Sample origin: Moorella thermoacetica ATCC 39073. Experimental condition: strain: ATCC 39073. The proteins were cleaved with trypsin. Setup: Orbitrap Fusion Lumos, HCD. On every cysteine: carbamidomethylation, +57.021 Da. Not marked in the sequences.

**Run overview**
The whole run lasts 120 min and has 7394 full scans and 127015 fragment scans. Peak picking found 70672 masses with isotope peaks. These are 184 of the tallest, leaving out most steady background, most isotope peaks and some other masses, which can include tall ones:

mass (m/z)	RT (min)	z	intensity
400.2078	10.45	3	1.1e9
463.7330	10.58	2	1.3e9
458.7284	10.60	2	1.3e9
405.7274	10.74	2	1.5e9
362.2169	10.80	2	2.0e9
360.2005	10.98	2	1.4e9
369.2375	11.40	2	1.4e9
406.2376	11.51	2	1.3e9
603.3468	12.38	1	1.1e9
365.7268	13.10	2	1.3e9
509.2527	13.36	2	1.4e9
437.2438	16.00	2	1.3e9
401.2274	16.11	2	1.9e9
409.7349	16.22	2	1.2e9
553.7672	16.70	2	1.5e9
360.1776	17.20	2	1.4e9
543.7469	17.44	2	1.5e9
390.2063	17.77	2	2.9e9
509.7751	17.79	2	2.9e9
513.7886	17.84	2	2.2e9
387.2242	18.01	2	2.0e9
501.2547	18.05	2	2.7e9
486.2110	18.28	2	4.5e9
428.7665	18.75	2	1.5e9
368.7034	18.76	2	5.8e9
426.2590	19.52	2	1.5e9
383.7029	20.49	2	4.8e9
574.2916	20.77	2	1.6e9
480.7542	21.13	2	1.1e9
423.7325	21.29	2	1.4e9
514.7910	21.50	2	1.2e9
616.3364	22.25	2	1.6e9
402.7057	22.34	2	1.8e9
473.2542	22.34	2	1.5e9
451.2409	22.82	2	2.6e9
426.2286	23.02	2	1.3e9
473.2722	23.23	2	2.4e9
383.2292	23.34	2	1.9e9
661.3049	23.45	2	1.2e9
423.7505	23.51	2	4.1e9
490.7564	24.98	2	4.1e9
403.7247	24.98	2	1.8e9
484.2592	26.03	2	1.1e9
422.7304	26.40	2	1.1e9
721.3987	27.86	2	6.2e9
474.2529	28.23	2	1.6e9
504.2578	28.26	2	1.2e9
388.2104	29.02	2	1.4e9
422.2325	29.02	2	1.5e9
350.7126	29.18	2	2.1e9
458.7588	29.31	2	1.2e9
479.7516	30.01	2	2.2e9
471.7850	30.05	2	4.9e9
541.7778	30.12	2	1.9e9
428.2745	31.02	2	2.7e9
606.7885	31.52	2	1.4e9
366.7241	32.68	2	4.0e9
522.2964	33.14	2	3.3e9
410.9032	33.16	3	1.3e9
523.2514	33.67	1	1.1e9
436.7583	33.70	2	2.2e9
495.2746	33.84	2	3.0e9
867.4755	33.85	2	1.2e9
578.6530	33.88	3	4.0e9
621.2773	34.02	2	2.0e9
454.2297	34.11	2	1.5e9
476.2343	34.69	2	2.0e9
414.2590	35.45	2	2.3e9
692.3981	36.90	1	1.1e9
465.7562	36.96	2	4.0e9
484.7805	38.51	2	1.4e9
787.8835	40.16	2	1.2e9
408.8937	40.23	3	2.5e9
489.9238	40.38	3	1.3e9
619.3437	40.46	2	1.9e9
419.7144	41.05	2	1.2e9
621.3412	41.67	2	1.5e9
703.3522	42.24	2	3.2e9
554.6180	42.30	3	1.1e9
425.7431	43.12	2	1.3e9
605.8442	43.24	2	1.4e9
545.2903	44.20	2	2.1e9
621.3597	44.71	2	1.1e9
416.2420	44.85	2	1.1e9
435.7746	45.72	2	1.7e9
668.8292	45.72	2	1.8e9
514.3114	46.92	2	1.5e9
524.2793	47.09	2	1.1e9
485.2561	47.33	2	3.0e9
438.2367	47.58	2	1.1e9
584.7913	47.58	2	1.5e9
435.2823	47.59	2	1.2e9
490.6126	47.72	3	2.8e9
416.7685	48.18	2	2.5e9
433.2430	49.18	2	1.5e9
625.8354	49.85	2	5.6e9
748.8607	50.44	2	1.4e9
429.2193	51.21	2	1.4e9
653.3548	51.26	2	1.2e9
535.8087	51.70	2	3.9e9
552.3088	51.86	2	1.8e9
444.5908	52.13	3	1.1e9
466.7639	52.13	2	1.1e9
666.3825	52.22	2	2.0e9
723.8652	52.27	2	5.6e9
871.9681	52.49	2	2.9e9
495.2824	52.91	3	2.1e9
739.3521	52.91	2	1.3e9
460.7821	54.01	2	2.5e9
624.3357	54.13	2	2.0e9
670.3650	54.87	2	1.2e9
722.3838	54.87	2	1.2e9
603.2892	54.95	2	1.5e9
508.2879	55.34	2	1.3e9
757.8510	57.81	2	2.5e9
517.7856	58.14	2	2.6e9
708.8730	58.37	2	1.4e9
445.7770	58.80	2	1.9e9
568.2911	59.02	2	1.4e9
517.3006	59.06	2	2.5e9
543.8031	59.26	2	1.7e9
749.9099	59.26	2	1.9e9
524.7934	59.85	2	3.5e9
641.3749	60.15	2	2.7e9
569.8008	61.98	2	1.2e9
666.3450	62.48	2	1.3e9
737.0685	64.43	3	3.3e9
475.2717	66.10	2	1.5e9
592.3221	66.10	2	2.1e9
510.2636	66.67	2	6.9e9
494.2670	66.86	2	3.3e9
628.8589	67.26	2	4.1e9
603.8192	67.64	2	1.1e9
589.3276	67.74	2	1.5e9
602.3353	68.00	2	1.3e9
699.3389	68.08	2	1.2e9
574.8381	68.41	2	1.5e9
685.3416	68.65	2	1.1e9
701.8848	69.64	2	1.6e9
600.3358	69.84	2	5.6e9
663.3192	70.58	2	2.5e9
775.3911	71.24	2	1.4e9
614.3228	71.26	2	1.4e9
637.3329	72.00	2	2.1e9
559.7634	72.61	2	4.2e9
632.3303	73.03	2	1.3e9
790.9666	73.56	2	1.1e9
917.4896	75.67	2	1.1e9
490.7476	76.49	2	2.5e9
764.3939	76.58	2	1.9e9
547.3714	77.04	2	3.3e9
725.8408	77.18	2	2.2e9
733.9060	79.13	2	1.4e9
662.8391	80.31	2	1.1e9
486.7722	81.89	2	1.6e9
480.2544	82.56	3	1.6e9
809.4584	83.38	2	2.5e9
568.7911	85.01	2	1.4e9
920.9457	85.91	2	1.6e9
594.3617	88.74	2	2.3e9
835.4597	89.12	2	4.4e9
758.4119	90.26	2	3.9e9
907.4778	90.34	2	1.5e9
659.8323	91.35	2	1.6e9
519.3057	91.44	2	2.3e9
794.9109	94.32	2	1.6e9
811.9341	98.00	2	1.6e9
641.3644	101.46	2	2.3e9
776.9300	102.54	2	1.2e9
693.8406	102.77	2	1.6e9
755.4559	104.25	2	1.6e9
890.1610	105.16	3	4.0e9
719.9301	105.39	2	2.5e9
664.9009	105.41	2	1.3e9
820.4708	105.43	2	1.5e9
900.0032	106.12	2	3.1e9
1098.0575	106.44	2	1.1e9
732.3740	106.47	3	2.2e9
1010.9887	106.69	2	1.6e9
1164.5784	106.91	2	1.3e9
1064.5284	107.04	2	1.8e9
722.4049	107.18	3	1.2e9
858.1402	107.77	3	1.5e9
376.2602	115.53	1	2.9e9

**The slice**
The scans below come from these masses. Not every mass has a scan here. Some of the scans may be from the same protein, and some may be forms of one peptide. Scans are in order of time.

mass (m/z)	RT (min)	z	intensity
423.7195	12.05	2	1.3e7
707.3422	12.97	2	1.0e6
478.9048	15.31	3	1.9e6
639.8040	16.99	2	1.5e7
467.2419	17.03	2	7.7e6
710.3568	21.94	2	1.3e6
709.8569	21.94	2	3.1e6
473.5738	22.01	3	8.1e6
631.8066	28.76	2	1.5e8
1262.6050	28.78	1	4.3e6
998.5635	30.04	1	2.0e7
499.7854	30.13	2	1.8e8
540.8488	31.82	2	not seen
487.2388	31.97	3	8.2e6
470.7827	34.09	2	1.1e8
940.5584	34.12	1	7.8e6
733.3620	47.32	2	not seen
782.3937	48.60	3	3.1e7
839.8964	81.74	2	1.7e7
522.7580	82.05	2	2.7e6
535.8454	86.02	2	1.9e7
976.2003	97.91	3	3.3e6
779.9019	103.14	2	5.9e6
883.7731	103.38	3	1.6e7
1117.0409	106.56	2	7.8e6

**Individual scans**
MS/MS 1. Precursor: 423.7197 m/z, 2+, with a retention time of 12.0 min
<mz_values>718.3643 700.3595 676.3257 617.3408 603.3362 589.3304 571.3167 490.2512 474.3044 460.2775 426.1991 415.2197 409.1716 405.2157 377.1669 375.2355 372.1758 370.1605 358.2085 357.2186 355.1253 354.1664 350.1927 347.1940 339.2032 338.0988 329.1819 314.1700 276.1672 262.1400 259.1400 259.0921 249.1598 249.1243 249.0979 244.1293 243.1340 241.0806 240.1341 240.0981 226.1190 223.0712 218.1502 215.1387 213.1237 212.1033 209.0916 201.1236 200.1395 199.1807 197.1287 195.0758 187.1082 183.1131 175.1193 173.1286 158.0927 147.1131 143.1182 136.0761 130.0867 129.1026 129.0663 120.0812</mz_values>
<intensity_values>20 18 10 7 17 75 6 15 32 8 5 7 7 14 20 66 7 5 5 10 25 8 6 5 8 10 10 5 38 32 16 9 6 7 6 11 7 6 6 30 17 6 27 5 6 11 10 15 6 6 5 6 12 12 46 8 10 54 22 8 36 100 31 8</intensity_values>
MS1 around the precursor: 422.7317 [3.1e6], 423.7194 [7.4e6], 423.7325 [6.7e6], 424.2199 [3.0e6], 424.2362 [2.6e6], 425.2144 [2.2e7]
Rank 1: EQDVVTR (confidence 95%)
Identified fragments:
175.1193	y1
276.1672	y2
375.2355	y3
474.3044	y4
589.3304	y5
158.0927	y1-NH3
259.1400	y2-NH3
358.2085	y3-NH3
571.3167	y5-H2O
700.3595	y6-NH3
350.1927	y6-H2O(2+)
240.0981	b2-H2O
241.0806	b2-NH3
355.1253	b3-H2O
314.1700	internal DVV
415.2197	internal DVVT

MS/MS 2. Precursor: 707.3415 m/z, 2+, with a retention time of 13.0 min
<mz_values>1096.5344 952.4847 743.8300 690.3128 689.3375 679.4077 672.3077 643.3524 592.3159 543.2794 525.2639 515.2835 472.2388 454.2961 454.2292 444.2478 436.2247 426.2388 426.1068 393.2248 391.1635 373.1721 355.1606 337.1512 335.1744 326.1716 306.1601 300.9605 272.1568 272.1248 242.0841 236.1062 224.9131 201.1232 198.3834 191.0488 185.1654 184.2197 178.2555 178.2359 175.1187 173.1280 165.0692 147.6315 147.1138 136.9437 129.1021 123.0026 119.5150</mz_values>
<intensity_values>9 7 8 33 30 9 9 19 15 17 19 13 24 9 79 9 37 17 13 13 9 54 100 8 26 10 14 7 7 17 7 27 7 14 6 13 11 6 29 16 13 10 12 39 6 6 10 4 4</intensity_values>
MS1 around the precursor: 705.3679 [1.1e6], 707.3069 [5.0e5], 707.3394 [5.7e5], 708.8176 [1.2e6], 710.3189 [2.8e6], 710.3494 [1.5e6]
Rank 1: not identified

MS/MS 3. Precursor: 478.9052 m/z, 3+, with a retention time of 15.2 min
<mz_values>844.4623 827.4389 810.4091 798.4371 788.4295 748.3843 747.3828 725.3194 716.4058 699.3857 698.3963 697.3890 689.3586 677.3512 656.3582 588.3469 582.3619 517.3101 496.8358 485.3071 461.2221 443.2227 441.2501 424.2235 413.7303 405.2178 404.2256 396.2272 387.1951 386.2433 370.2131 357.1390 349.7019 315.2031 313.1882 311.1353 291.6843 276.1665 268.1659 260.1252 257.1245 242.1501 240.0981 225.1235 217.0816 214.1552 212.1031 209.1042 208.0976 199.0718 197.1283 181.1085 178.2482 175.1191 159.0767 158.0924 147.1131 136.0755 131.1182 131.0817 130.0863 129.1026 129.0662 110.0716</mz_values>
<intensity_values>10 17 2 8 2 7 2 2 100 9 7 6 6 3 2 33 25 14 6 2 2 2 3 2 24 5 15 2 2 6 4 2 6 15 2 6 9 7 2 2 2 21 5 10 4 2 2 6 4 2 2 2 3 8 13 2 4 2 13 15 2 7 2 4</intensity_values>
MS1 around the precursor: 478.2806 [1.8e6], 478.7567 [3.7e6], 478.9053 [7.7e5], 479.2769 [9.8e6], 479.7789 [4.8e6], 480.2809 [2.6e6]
Rank 1: GTGNVM[+15.9949]AVGEEAKR (confidence 90%)
Identified fragments:
175.1191	y1
689.3586	y6
788.4295	y7
159.0767	b2
158.0924	y1-NH3
131.0817	a2

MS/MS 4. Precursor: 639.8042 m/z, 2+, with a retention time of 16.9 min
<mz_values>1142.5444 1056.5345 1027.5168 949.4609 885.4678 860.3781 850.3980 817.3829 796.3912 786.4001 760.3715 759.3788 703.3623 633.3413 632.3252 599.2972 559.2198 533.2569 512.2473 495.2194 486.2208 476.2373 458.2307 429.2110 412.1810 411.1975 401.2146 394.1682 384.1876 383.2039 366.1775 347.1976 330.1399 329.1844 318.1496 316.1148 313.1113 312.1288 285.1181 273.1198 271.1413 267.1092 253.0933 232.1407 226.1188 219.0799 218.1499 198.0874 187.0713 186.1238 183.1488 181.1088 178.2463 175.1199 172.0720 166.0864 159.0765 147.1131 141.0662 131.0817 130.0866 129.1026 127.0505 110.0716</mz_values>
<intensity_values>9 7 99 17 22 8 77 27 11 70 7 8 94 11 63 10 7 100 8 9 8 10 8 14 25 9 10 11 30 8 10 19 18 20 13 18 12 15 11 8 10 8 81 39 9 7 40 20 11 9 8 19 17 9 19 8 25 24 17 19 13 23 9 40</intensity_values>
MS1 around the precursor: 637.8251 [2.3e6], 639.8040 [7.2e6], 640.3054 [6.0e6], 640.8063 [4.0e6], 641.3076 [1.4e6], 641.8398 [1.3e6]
Against scan 3, this peptide measures about 156.10 Da lighter. Recurring here: that scan's b2. Shifted by that mass: that scan's y6 to 533.2569 (y5 here), y7 to 632.3252 (y6 here).
Rank 1: GTGNVM[+15.9949]AVGEEAK (confidence 99%)
Identified fragments:
147.1131	y1
218.1499	y2
476.2373	y4
533.2569	y5
632.3252	y6
703.3623	y7
850.3980	y8
949.4609	y9
159.0765	b2
330.1399	b4
429.2110	b5
129.1026	y1-H2O
130.0866	y1-NH3
329.1844	y3-H2O
786.4001	y8-CH4SO
885.4678	y9-CH4SO
1056.5345	y11-CH4SO
141.0662	b2-H2O
198.0874	b3-H2O
312.1288	b4-H2O
313.1113	b4-NH3
411.1975	b5-H2O
412.1810	b5-NH3
512.2473	b6-CH4SO
559.2198	b6-NH3
131.0817	a2
401.2146	a5
172.0720	internal GN
187.0713	internal GE
219.0799	internal M[+15.9949]A
271.1413	internal GNV
273.1198	internal TGN
316.1148	internal GEE
318.1496	internal VM[+15.9949]A

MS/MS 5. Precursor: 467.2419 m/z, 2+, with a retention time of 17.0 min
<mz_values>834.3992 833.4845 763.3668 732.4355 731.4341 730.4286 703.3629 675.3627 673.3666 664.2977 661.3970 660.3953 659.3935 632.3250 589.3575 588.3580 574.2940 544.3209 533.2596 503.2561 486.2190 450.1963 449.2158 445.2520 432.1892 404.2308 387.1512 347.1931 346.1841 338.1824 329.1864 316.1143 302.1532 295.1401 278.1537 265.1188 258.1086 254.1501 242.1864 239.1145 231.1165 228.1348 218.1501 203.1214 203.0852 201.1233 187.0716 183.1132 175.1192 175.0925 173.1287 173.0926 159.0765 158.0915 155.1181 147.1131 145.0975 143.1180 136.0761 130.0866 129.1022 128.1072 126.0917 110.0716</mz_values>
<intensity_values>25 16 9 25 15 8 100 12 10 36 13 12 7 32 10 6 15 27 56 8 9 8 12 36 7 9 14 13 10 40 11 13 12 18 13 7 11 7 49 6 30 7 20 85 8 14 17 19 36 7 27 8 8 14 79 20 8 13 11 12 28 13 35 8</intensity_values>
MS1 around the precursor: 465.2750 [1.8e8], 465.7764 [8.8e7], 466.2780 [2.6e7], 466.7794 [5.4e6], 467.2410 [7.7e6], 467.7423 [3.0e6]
Against scan 4, the neutral mass is about 345.12 Da lighter. Shared peaks include that scan's y1, y2, y5, y6 and y7.
Rank 1: VMAVGEEAK (confidence 99%)
Identified fragments:
147.1131	y1
218.1501	y2
347.1931	y3
533.2596	y5
632.3250	y6
703.3629	y7
834.3992	y8
231.1165	b2
302.1532	b3
129.1022	y1-H2O
130.0866	y1-NH3
201.1233	y2-NH3
329.1864	y3-H2O
203.1214	a2
228.1348	internal AVG
316.1143	internal GEE
387.1512	internal GEEA

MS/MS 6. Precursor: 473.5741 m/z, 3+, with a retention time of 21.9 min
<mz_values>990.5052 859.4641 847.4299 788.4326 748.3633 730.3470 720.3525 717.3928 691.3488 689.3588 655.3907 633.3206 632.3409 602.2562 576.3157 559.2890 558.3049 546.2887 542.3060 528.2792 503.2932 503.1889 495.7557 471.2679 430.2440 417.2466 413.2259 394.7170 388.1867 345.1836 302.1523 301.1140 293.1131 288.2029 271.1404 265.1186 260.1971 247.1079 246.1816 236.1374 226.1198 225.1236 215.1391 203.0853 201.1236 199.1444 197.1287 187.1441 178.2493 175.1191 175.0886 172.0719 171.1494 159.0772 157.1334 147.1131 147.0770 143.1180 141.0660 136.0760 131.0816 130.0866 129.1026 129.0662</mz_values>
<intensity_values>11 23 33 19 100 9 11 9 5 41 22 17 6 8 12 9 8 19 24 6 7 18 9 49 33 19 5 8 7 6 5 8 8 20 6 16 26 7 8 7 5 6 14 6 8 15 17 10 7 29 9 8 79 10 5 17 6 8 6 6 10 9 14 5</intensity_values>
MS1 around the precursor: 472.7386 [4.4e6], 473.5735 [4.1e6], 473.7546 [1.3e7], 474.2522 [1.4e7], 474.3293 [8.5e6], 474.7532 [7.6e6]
Compared with scan 3, this peptide measures about 15.99 Da lighter. Shared peaks include that scan's b2, y1, y6 and y7.
Rank 1: GTGNVMAVGEEAKR (confidence 99%)
Identified fragments:
175.1191	y1
503.2932	y4
632.3409	y5
689.3588	y6
345.1836	y6(2+)
788.4326	y7
394.7170	y7(2+)
859.4641	y8
990.5052	y9
495.7557	y9(2+)
159.0772	b2
141.0660	b2-H2O
131.0816	a2

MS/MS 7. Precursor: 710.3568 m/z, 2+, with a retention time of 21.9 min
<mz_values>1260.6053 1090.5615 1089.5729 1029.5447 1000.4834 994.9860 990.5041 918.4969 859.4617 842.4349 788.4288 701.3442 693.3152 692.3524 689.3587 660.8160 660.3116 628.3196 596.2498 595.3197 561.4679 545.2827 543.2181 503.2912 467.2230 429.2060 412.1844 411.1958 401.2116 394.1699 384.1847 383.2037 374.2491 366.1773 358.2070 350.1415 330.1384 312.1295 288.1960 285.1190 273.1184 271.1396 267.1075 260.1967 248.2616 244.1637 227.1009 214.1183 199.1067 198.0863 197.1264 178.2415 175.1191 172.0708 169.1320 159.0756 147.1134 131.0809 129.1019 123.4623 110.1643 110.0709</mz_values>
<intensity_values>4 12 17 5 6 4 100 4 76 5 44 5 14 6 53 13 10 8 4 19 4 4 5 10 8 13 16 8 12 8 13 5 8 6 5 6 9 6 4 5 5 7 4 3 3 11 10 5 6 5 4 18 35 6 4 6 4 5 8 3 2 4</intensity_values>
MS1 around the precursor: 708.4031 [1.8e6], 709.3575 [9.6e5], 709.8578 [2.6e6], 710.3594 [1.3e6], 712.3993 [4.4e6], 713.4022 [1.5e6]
Rank 1: GTGNVMAVGEEAKR with an M+1 precursor (confidence 99%)
Identified fragments:
175.1191	y1
374.2491	y3
503.2912	y4
689.3587	y6
788.4288	y7
859.4617	y8
990.5041	y9
1089.5729	y10
545.2827	y10(2+)
159.0756	b2
330.1384	b4
429.2060	b5
842.4349	y8-NH3
198.0863	b3-H2O
312.1295	b4-H2O
411.1958	b5-H2O
412.1844	b5-NH3
543.2181	b6-NH3
131.0809	a2
401.2116	a5
701.3442	parent-NH3(2+)
172.0708	internal GN
214.1183	internal NV
271.1396	internal GNV
273.1184	internal TGN

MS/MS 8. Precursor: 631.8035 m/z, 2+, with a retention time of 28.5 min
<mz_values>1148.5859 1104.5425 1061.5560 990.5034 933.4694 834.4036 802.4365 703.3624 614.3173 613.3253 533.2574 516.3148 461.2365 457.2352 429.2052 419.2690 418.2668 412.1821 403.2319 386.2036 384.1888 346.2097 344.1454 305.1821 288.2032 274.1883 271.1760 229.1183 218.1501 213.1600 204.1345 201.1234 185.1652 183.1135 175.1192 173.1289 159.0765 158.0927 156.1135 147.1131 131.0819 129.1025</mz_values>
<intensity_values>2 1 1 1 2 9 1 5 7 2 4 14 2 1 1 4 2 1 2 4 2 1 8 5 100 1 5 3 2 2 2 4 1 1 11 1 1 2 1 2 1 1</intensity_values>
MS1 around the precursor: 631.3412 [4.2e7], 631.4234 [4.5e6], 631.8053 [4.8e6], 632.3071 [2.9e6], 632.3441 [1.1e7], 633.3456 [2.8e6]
Relative to scan 4, the neutral mass is about 16.00 Da lighter. Recurring here: scan 4's b2, b5, y1, y2, y5 and y7. Shifted by that mass: that scan's y8 to 834.4036, y9 to 933.4694.
Rank 1: GTGNVMAVGEEAK (confidence 99%)
Identified fragments:
147.1131	y1
218.1501	y2
533.2574	y5
703.3624	y7
834.4036	y8
933.4694	y9
1104.5425	y11
159.0765	b2
429.2052	b5
129.1025	y1-H2O
201.1234	y2-NH3
614.3173	y6-H2O
412.1821	b5-NH3
131.0819	a2

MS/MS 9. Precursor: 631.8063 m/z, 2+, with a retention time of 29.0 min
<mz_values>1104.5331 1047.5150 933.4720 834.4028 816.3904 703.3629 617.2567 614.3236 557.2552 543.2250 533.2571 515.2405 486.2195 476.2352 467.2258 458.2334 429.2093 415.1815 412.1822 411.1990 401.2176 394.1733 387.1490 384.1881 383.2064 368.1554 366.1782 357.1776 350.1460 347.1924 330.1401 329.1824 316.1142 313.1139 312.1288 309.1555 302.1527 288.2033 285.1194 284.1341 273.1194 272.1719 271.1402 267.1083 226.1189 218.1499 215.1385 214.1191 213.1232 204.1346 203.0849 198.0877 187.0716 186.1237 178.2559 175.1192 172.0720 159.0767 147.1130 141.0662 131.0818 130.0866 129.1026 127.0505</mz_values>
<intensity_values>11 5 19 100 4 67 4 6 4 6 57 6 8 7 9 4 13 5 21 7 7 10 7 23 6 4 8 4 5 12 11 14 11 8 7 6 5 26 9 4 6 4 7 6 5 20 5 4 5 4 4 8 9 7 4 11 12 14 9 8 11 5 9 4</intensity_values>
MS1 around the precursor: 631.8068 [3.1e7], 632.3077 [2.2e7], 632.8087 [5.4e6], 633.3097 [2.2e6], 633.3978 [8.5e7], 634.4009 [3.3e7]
The same precursor as scan 8 and at about the same time. The peaks in common include that scan's b5, y1, y2, y5, y7, y8, y9 and y11.
Rank 1: GTGNVMAVGEEAK (confidence 99%)
Identified fragments:
147.1130	y1
218.1499	y2
347.1924	y3
476.2352	y4
533.2571	y5
703.3629	y7
834.4028	y8
933.4720	y9
1047.5150	y10
1104.5331	y11
159.0767	b2
330.1401	b4
429.2093	b5
129.1026	y1-H2O
130.0866	y1-NH3
329.1824	y3-H2O
515.2405	y5-H2O
816.3904	y8-H2O
141.0662	b2-H2O
198.0877	b3-H2O
312.1288	b4-H2O
313.1139	b4-NH3
411.1990	b5-H2O
412.1822	b5-NH3
543.2250	b6-NH3
131.0818	a2
401.2176	a5
172.0720	internal GN
186.1237	internal NV-CO
187.0716	internal GE
203.0849	internal MA
214.1191	internal NV
271.1402	internal GNV
273.1194	internal TGN
302.1527	internal VMA
316.1142	internal GEE
357.1776	internal AVGE
387.1490	internal GEEA
415.1815	internal VGEE

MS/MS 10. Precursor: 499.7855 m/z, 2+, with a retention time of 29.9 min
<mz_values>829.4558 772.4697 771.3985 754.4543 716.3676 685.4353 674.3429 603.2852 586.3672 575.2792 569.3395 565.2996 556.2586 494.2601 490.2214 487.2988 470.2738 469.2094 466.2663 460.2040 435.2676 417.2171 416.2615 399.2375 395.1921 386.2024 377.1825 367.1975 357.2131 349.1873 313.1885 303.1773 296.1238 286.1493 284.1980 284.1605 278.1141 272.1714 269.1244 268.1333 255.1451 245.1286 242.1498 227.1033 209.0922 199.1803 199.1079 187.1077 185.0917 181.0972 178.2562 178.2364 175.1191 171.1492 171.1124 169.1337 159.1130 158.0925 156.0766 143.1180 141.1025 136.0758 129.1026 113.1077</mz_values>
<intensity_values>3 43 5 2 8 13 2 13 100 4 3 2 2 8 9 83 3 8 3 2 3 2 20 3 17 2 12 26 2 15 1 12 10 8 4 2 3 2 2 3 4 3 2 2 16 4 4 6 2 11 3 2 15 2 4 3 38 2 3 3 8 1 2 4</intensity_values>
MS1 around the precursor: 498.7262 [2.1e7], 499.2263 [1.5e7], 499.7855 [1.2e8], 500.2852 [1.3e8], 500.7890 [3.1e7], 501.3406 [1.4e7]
Rank 1: EPSVVAIQR (confidence 99%)
Identified fragments:
175.1191	y1
303.1773	y2
416.2615	y3
487.2988	y4
586.3672	y5
685.4353	y6
772.4697	y7
435.2676	y8(2+)
227.1033	b2
158.0925	y1-NH3
286.1493	y2-NH3
399.2375	y3-NH3
470.2738	y4-NH3
569.3395	y5-NH3
754.4543	y7-H2O
209.0922	b2-H2O
296.1238	b3-H2O
395.1921	b4-H2O
494.2601	b5-H2O
565.2996	b6-H2O
199.1079	a2
159.1130	internal SV-CO
185.0917	internal PS
187.1077	internal SV
242.1498	internal IQ
284.1605	internal PSV
313.1885	internal AIQ
357.2131	internal SVVA
Likely interfering peptide: GIIIGEGGQR (2+, m/z 500.28): b2 171.1124, b3 284.1980, y4 417.2171, y6 603.2852, y7 716.3676, y8 829.4558

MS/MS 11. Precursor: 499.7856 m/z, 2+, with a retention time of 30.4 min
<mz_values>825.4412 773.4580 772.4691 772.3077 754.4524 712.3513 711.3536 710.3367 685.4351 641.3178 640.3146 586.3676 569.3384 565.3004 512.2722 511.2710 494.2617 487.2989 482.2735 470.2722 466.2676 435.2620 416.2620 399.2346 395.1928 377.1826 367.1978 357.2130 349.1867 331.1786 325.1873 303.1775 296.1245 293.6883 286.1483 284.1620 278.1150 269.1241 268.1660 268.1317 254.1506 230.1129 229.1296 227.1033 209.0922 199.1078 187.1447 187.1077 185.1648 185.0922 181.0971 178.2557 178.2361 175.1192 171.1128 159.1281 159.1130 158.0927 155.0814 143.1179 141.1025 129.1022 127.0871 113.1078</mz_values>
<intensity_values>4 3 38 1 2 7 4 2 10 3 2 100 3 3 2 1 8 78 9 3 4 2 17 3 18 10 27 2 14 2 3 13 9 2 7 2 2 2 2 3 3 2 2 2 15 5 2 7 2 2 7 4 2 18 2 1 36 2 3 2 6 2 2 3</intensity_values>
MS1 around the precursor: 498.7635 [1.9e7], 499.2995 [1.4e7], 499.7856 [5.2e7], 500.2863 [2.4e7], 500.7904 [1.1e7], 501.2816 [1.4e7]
Same precursor as scan 10 and at about the same time. The peaks in common include scan 10's y1, y2, y3, y4, y5, y6, y7 and y8(2+).
Rank 1: EPSVVAIQR (confidence 99%)
Identified fragments:
175.1192	y1
303.1775	y2
416.2620	y3
487.2989	y4
586.3676	y5
293.6883	y5(2+)
685.4351	y6
772.4691	y7
435.2620	y8(2+)
227.1033	b2
512.2722	b5
158.0927	y1-NH3
286.1483	y2-NH3
399.2346	y3-NH3
470.2722	y4-NH3
569.3384	y5-NH3
754.4524	y7-H2O
209.0922	b2-H2O
296.1245	b3-H2O
395.1928	b4-H2O
494.2617	b5-H2O
565.3004	b6-H2O
199.1078	a2
143.1179	internal VA-CO
159.1130	internal SV-CO
171.1128	internal VA
185.0922	internal PS
187.1077	internal SV
284.1620	internal PSV
357.2130	internal SVVA

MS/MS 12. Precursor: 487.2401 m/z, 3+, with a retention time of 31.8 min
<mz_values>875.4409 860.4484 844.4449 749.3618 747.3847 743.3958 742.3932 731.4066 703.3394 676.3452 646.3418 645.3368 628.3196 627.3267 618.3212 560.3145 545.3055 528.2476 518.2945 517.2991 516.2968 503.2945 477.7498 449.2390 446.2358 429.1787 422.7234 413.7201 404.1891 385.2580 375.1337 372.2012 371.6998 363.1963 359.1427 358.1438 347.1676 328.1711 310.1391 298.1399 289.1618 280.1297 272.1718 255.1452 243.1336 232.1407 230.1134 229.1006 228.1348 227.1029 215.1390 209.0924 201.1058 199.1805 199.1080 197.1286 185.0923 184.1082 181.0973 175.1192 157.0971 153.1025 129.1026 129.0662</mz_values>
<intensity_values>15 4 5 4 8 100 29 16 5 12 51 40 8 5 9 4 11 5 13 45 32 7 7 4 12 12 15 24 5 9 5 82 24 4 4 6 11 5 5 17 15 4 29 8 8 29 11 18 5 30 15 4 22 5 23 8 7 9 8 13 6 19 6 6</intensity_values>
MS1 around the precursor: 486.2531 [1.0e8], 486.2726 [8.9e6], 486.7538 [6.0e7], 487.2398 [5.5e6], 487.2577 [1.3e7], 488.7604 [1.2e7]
Rank 1: EINDAYGHLTGNR (confidence 90%)
Identified fragments:
175.1192	y1
289.1618	y2
560.3145	y5
243.1336	b2
328.1711	y3-H2O
215.1390	a2
Likely interfering peptide: GATPEMIPR (2+, m/z 486.25): b2 129.0662, b3 230.1134, y2 272.1718, y3 385.2580, y4 516.2968, y5 645.3368, y6 742.3932

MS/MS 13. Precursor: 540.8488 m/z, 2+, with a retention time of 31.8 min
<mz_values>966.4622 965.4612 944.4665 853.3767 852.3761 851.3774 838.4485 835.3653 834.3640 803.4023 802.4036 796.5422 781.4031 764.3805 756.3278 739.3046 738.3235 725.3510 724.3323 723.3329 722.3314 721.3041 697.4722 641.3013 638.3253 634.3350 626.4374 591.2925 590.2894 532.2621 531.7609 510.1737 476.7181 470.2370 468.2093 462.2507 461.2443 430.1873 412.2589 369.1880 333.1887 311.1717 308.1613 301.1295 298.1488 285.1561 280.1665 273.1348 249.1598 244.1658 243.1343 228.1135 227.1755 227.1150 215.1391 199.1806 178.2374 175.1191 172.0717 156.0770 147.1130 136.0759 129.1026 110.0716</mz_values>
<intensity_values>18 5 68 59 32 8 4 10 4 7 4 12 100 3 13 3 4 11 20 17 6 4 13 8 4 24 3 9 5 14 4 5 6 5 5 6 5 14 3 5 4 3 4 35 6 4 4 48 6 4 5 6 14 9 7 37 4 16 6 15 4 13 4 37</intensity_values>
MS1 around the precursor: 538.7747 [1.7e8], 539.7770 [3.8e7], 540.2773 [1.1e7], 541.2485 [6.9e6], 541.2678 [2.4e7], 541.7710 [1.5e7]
Rank 1: GNIVAIRPLK (confidence 45%); something unlisted (confidence 55%)
Identified fragments:
147.1130	y1
626.4374	y5
697.4722	y6
796.5422	y7
172.0717	b2
285.1561	b3
129.1026	y1-H2O

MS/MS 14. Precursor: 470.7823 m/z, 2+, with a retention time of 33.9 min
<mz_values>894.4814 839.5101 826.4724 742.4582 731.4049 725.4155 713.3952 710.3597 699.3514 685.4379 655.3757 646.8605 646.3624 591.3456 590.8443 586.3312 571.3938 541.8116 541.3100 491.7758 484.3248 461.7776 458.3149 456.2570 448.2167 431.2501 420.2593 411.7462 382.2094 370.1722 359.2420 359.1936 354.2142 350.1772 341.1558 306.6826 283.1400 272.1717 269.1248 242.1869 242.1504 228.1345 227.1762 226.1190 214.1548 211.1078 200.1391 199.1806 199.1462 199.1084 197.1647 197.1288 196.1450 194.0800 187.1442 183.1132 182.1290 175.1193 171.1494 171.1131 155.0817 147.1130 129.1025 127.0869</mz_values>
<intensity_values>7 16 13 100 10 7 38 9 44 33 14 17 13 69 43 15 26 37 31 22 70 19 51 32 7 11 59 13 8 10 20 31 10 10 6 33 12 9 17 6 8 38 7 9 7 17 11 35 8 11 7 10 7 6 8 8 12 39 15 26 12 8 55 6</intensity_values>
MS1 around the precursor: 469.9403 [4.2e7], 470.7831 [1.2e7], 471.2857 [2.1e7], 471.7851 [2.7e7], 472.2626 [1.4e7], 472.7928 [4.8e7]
Rank 1: TPGNIVAIR (confidence 99%)
Identified fragments:
175.1193	y1
359.2420	y3
571.3938	y5
685.4379	y6
742.4582	y7
839.5101	y8
420.2593	y8(2+)
199.1084	b2
370.1722	b4
411.7462	y8-NH3(2+)
171.1131	a2
228.1345	a3
461.7776	parent-H2O(2+)
269.1248	internal PGN
382.2094	internal PGNI

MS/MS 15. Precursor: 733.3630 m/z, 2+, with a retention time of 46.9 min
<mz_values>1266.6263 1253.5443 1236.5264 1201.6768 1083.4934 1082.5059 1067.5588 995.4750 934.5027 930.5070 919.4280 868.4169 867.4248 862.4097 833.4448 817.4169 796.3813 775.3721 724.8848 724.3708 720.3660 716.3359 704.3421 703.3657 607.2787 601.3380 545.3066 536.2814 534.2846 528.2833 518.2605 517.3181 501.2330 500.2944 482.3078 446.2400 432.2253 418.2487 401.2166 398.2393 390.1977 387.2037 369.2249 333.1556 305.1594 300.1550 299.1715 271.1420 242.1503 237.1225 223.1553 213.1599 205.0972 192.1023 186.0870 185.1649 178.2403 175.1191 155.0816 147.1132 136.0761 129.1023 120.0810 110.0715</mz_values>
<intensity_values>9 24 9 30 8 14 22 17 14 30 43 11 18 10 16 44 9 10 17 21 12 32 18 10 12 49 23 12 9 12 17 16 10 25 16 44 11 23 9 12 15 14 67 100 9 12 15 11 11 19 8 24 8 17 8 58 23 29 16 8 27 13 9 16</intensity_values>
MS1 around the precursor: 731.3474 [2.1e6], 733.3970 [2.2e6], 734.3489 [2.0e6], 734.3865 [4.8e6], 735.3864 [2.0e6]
Rank 1: QAASLQAEVEYTR (confidence 90%)
Identified fragments:
175.1191	y1
796.3813	y6
867.4248	y7
995.4750	y8
1266.6263	y11
271.1420	b3
724.3708	parent-H2O(2+)
136.0761	Y immonium

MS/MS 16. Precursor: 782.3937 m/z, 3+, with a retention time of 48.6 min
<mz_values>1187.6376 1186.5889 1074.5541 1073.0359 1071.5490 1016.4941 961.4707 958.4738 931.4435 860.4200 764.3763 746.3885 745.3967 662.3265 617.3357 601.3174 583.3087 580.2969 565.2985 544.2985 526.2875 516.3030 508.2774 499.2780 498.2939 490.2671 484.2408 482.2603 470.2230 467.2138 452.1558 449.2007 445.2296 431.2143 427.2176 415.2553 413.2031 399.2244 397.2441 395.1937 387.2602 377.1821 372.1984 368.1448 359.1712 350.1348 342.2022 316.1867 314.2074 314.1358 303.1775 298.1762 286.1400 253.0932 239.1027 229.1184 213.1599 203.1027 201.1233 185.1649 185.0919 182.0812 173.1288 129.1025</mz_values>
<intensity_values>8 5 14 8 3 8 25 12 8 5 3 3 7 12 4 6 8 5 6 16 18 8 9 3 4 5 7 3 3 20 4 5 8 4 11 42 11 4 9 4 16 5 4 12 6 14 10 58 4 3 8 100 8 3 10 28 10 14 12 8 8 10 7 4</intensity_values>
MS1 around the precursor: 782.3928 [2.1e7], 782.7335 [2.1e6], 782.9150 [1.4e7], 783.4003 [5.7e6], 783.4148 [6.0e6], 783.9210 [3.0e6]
Rank 1: no peptide assigned
Seems to contain ions of: FTQLITDQGGQVTR (2+, m/z 782.41): b3 377.1821, b4 490.2671, y6 617.3357, y7 745.3967, y8 860.4200, y9 961.4707, y10 1074.5541, y11 1187.6376

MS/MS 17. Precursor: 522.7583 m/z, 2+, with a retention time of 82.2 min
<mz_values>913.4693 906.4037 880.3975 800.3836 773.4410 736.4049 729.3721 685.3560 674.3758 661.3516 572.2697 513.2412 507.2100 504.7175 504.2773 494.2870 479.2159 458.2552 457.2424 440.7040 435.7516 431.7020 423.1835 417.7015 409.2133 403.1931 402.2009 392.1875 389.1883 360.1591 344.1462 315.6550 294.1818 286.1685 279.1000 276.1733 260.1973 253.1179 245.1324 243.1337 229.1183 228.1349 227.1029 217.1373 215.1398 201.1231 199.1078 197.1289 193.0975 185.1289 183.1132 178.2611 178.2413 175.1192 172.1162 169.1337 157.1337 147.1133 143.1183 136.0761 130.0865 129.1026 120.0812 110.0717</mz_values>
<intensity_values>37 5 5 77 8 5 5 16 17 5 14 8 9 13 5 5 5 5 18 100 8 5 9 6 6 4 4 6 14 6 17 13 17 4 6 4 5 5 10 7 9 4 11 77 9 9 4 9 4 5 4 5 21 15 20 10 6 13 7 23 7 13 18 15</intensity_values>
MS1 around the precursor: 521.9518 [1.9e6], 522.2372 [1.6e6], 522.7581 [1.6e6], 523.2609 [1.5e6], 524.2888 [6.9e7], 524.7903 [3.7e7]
Rank 1: MLDIDYFK (confidence 99%)
Identified fragments:
147.1133	y1
294.1818	y2
457.2424	y3
572.2697	y4
685.3560	y5
800.3836	y6
913.4693	y7
245.1324	b2
360.1591	b3
129.1026	y1-H2O
130.0865	y1-NH3
276.1733	y2-H2O
880.3975	b7-H2O
217.1373	a2
201.1231	internal LD-CO
229.1183	internal LD
279.1000	internal DY
344.1462	internal DID
507.2100	internal DIDY
120.0812	F immonium
136.0761	Y immonium

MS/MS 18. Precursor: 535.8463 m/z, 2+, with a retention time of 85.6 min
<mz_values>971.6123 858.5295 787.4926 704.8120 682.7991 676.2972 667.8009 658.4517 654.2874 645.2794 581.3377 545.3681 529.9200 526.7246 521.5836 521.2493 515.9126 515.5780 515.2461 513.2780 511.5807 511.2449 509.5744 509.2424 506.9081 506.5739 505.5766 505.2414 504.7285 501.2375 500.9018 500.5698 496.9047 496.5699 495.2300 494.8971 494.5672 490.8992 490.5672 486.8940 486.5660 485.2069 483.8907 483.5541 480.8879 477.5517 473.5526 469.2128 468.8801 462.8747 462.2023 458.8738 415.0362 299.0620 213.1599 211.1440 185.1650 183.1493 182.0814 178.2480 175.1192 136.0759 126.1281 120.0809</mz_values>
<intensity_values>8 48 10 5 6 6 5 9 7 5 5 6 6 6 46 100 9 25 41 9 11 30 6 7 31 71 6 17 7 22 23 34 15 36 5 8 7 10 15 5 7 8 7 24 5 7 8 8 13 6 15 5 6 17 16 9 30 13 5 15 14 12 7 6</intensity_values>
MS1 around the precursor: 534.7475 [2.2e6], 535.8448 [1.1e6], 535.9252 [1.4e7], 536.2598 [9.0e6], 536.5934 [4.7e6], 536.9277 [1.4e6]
Rank 1: VLAELATILK (confidence 90%)
Identified fragments:
545.3681	y5
658.4517	y6
787.4926	y7
858.5295	y8
971.6123	y9
213.1599	b2
185.1650	a2

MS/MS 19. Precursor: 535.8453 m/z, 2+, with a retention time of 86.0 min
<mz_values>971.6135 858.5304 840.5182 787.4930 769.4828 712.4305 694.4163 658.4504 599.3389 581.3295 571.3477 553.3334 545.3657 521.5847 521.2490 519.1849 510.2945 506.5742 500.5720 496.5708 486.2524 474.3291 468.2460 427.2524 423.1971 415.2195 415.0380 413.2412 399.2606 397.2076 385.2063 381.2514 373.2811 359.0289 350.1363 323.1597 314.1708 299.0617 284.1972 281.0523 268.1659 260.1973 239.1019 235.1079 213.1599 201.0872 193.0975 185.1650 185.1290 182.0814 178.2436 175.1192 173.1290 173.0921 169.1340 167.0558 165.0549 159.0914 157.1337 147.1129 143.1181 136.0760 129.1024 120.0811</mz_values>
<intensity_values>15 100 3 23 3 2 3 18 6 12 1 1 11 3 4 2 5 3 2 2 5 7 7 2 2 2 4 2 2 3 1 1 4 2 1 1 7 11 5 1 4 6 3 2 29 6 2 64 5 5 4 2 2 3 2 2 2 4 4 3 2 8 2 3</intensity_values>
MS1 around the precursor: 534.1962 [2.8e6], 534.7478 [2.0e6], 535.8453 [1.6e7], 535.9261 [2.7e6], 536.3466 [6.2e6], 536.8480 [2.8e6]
The same precursor as scan 18 and at about the same time. The peaks in common include that scan's b2, y5, y6, y7, y8 and y9.
Rank 1: VLAELATILK (confidence 99%)
Identified fragments:
147.1129	y1
260.1973	y2
373.2811	y3
474.3291	y4
545.3657	y5
658.4504	y6
787.4930	y7
858.5304	y8
971.6135	y9
213.1599	b2
284.1972	b3
413.2412	b4
129.1024	y1-H2O
769.4828	y7-H2O
840.5182	y8-H2O
185.1650	a2
157.1337	internal LA-CO
173.0921	internal AT
185.1290	internal LA
201.0872	internal AE
314.1708	internal LAE
385.2063	internal AELA
399.2606	internal LATI
415.2195	internal ELAT
427.2524	internal LAEL

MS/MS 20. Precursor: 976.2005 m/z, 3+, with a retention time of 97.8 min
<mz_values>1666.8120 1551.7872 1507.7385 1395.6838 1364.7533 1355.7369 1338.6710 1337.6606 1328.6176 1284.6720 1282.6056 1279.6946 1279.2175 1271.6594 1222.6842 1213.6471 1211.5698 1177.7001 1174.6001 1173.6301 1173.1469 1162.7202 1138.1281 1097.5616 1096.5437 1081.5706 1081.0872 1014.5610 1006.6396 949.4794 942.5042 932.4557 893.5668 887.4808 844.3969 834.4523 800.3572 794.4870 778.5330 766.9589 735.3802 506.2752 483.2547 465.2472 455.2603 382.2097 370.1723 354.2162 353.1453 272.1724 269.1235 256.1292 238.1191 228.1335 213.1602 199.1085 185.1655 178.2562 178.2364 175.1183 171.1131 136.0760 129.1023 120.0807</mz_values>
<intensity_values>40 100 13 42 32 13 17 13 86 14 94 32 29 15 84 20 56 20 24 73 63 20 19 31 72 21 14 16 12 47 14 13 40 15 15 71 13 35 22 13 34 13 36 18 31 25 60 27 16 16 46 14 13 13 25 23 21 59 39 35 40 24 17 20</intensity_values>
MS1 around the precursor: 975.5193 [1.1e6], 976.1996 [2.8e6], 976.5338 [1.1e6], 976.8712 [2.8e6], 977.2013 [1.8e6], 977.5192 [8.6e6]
Against scan 14, the neutral mass is about 1986.03 Da heavier. Recurring here: scan 14's b2, b4 and y1.
Rank 1: TPGNIVAIRPLKDGVIADFDVTQSMLR (confidence 99%)
Identified fragments:
175.1183	y1
506.2752	y4
735.3802	y6
834.4523	y7
949.4794	y8
1096.5437	y9
1211.5698	y10
1282.6056	y11
1395.6838	y12
1551.7872	y14
1666.8120	y15
1081.0872	y19(2+)
1173.1469	y21(2+)
1222.6842	y22(2+)
1279.2175	y23(2+)
1364.7533	y25(2+)
199.1085	b2
256.1292	b3
370.1723	b4
483.2547	b5
932.4557	y8-NH3
1213.6471	y22-H2O(2+)
1355.7369	y25-H2O(2+)
238.1191	b3-H2O
353.1453	b4-NH3
465.2472	b5-H2O
1138.1281	b22-H2O(2+)
171.1131	a2
228.1335	a3
455.2603	a5
185.1655	internal IV-CO
213.1602	internal IV
269.1235	internal PGN
382.2097	internal PGNI
120.0807	F immonium

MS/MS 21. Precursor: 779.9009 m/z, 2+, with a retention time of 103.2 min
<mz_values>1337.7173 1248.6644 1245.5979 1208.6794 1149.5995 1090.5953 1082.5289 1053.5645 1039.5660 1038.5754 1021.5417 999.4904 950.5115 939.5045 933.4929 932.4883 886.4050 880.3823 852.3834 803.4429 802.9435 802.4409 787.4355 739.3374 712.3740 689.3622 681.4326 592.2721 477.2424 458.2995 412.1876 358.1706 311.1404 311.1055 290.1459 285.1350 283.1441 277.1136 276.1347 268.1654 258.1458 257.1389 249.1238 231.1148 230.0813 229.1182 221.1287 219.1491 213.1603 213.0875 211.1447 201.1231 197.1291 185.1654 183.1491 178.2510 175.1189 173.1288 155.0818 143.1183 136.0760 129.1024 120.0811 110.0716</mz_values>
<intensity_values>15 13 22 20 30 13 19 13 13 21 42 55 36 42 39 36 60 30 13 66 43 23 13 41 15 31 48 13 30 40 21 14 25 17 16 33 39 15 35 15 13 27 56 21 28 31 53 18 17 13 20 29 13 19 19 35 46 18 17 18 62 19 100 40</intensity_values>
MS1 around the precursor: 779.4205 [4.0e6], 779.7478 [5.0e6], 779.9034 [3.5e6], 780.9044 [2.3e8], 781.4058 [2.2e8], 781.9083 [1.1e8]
Rank 1: YFVQAFSNLLNSR (confidence 90%)
Identified fragments:
175.1189	y1
803.4429	y7
950.5115	y8
1021.5417	y9
1149.5995	y10
1248.6644	y11
311.1404	b2
932.4883	y8-H2O
933.4929	y8-NH3
689.3622	y12-H2O(2+)
592.2721	b5-NH3
739.3374	b6-NH3
283.1441	a2
120.0811	F immonium
136.0760	Y immonium
Likely interfering peptide: TFYM[+15.9949]LFFDNSTR (2+, m/z 779.36): b2 249.1238, b3 412.1876, y4 477.2424, y7 886.4050, y8 999.4904

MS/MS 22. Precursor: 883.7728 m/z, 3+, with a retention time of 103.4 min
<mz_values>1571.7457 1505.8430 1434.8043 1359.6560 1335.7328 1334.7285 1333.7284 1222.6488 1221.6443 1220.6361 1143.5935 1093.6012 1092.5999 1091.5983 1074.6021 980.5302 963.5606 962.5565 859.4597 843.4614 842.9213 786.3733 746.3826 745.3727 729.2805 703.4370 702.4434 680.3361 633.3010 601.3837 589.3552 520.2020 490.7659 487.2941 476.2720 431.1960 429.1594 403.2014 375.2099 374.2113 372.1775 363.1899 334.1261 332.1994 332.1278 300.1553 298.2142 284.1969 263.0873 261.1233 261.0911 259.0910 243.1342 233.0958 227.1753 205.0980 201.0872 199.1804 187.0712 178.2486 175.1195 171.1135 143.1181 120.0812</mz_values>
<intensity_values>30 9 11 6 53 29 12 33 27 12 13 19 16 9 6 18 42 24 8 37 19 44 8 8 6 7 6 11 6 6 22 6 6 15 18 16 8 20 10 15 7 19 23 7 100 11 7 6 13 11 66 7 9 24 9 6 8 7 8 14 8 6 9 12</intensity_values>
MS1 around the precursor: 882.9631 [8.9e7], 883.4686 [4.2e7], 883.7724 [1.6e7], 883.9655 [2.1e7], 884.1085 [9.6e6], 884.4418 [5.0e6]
Rank 1: FGGEEFALILPDTDYHGALQVAER with an M+1 precursor (confidence 90%)
Identified fragments:
175.1195	y1
843.4614	y8
980.5302	y9
490.7659	y9(2+)
1143.5935	y10
1359.6560	y12
680.3361	y12(2+)
1571.7457	y14
786.3733	y14(2+)
842.9213	y15(2+)
205.0980	b2
520.2020	b5
298.2142	internal ALI
300.1553	internal VAE
332.1994	internal FAL
429.1594	internal PDTD
729.2805	internal PDTDYH
120.0812	F immonium

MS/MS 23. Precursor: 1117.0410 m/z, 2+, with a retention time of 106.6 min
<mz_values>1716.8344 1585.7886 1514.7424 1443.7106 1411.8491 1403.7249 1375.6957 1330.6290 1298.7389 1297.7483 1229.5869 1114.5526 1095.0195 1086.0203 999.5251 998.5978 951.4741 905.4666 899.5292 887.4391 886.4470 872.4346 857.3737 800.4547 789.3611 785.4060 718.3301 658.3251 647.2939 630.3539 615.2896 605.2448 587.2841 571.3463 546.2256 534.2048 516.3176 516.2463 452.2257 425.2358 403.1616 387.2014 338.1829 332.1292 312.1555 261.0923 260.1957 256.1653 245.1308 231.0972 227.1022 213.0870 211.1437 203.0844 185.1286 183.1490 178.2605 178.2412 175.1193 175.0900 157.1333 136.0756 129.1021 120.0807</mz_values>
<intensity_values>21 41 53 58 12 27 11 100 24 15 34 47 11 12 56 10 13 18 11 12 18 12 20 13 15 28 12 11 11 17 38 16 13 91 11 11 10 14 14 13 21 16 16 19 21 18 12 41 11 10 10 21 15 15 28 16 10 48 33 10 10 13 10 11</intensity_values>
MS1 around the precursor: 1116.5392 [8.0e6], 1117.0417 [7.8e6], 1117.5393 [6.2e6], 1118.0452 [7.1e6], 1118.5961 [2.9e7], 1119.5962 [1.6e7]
Rank 1: LAAMEMAAITDDLTGIYNYR with an M+1 precursor (confidence 99%)
Identified fragments:
175.1193	y1
338.1829	y2
452.2257	y3
615.2896	y4
785.4060	y6
886.4470	y7
999.5251	y8
1114.5526	y9
1229.5869	y10
1330.6290	y11
1443.7106	y12
1514.7424	y13
1585.7886	y14
1716.8344	y15
185.1286	b2
256.1653	b3
387.2014	b4
516.2463	b5
647.2939	b6
718.3301	b7
789.3611	b8
157.1333	a2
175.0900	internal AM-CO
203.0844	internal AM
261.0923	internal ME
332.1292	internal AME
136.0756	Y immonium

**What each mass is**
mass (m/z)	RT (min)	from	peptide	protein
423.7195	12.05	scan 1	EQDVVTR	Diguanylate cyclase (GGDEF domain) (Q2RLY1)
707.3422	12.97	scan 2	unknown	-
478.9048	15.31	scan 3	GTGNVM[+15.9949]AVGEEAKR	mreB
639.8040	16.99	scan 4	GTGNVM[+15.9949]AVGEEAK	mreB
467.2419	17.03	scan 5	VMAVGEEAK	mreB
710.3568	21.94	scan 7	GTGNVMAVGEEAKR with an M+1 precursor	mreB
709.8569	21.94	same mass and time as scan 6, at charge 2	GTGNVMAVGEEAKR	mreB
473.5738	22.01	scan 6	GTGNVMAVGEEAKR	mreB
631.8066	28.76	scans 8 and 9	GTGNVMAVGEEAK	mreB
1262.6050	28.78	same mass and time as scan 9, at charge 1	GTGNVMAVGEEAK	mreB
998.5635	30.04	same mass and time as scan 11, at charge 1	EPSVVAIQR	mreB
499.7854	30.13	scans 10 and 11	EPSVVAIQR	mreB
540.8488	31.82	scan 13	GNIVAIRPLK (only a guess)	mreB, if the peptide is right
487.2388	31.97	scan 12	EINDAYGHLTGNR	Diguanylate cyclase (GGDEF domain) (Q2RLY1)
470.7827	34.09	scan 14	TPGNIVAIR	mreB
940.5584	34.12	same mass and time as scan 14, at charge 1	TPGNIVAIR	mreB
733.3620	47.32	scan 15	QAASLQAEVEYTR	Diguanylate cyclase (GGDEF domain) (Q2RLY1)
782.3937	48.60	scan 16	unknown	-
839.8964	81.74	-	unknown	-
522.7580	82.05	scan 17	MLDIDYFK	Diguanylate cyclase (GGDEF domain) (Q2RLY1)
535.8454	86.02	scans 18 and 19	VLAELATILK	Diguanylate cyclase (GGDEF domain) (Q2RLY1)
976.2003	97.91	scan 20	TPGNIVAIRPLKDGVIADFDVTQSMLR	mreB
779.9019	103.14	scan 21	YFVQAFSNLLNSR	Diguanylate cyclase (GGDEF domain) (Q2RLY1)
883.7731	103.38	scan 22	FGGEEFALILPDTDYHGALQVAER with an M+1 precursor	Diguanylate cyclase (GGDEF domain) (Q2RLY1)
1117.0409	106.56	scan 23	LAAMEMAAITDDLTGIYNYR with an M+1 precursor	Diguanylate cyclase (GGDEF domain) (Q2RLY1)

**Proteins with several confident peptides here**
- Scans 1, 12, 15, 17, 18, 19, 21, 22 and 23: 8 peptides of Diguanylate cyclase (GGDEF domain) (Moth_0223, Q2RLY1). These scans cover residues 157-169, 179-211, 221-251 and 256-286 of its 357 residues.
- Scans 3, 4, 5, 6, 7, 8, 9, 10, 11, 14 and 20: 6 peptides of Cell shape-determining protein MreB (mreB, Q2RL22). These scans cover residues 29-51 and 56-82 of its 346 residues. Scan 13 may belong here too.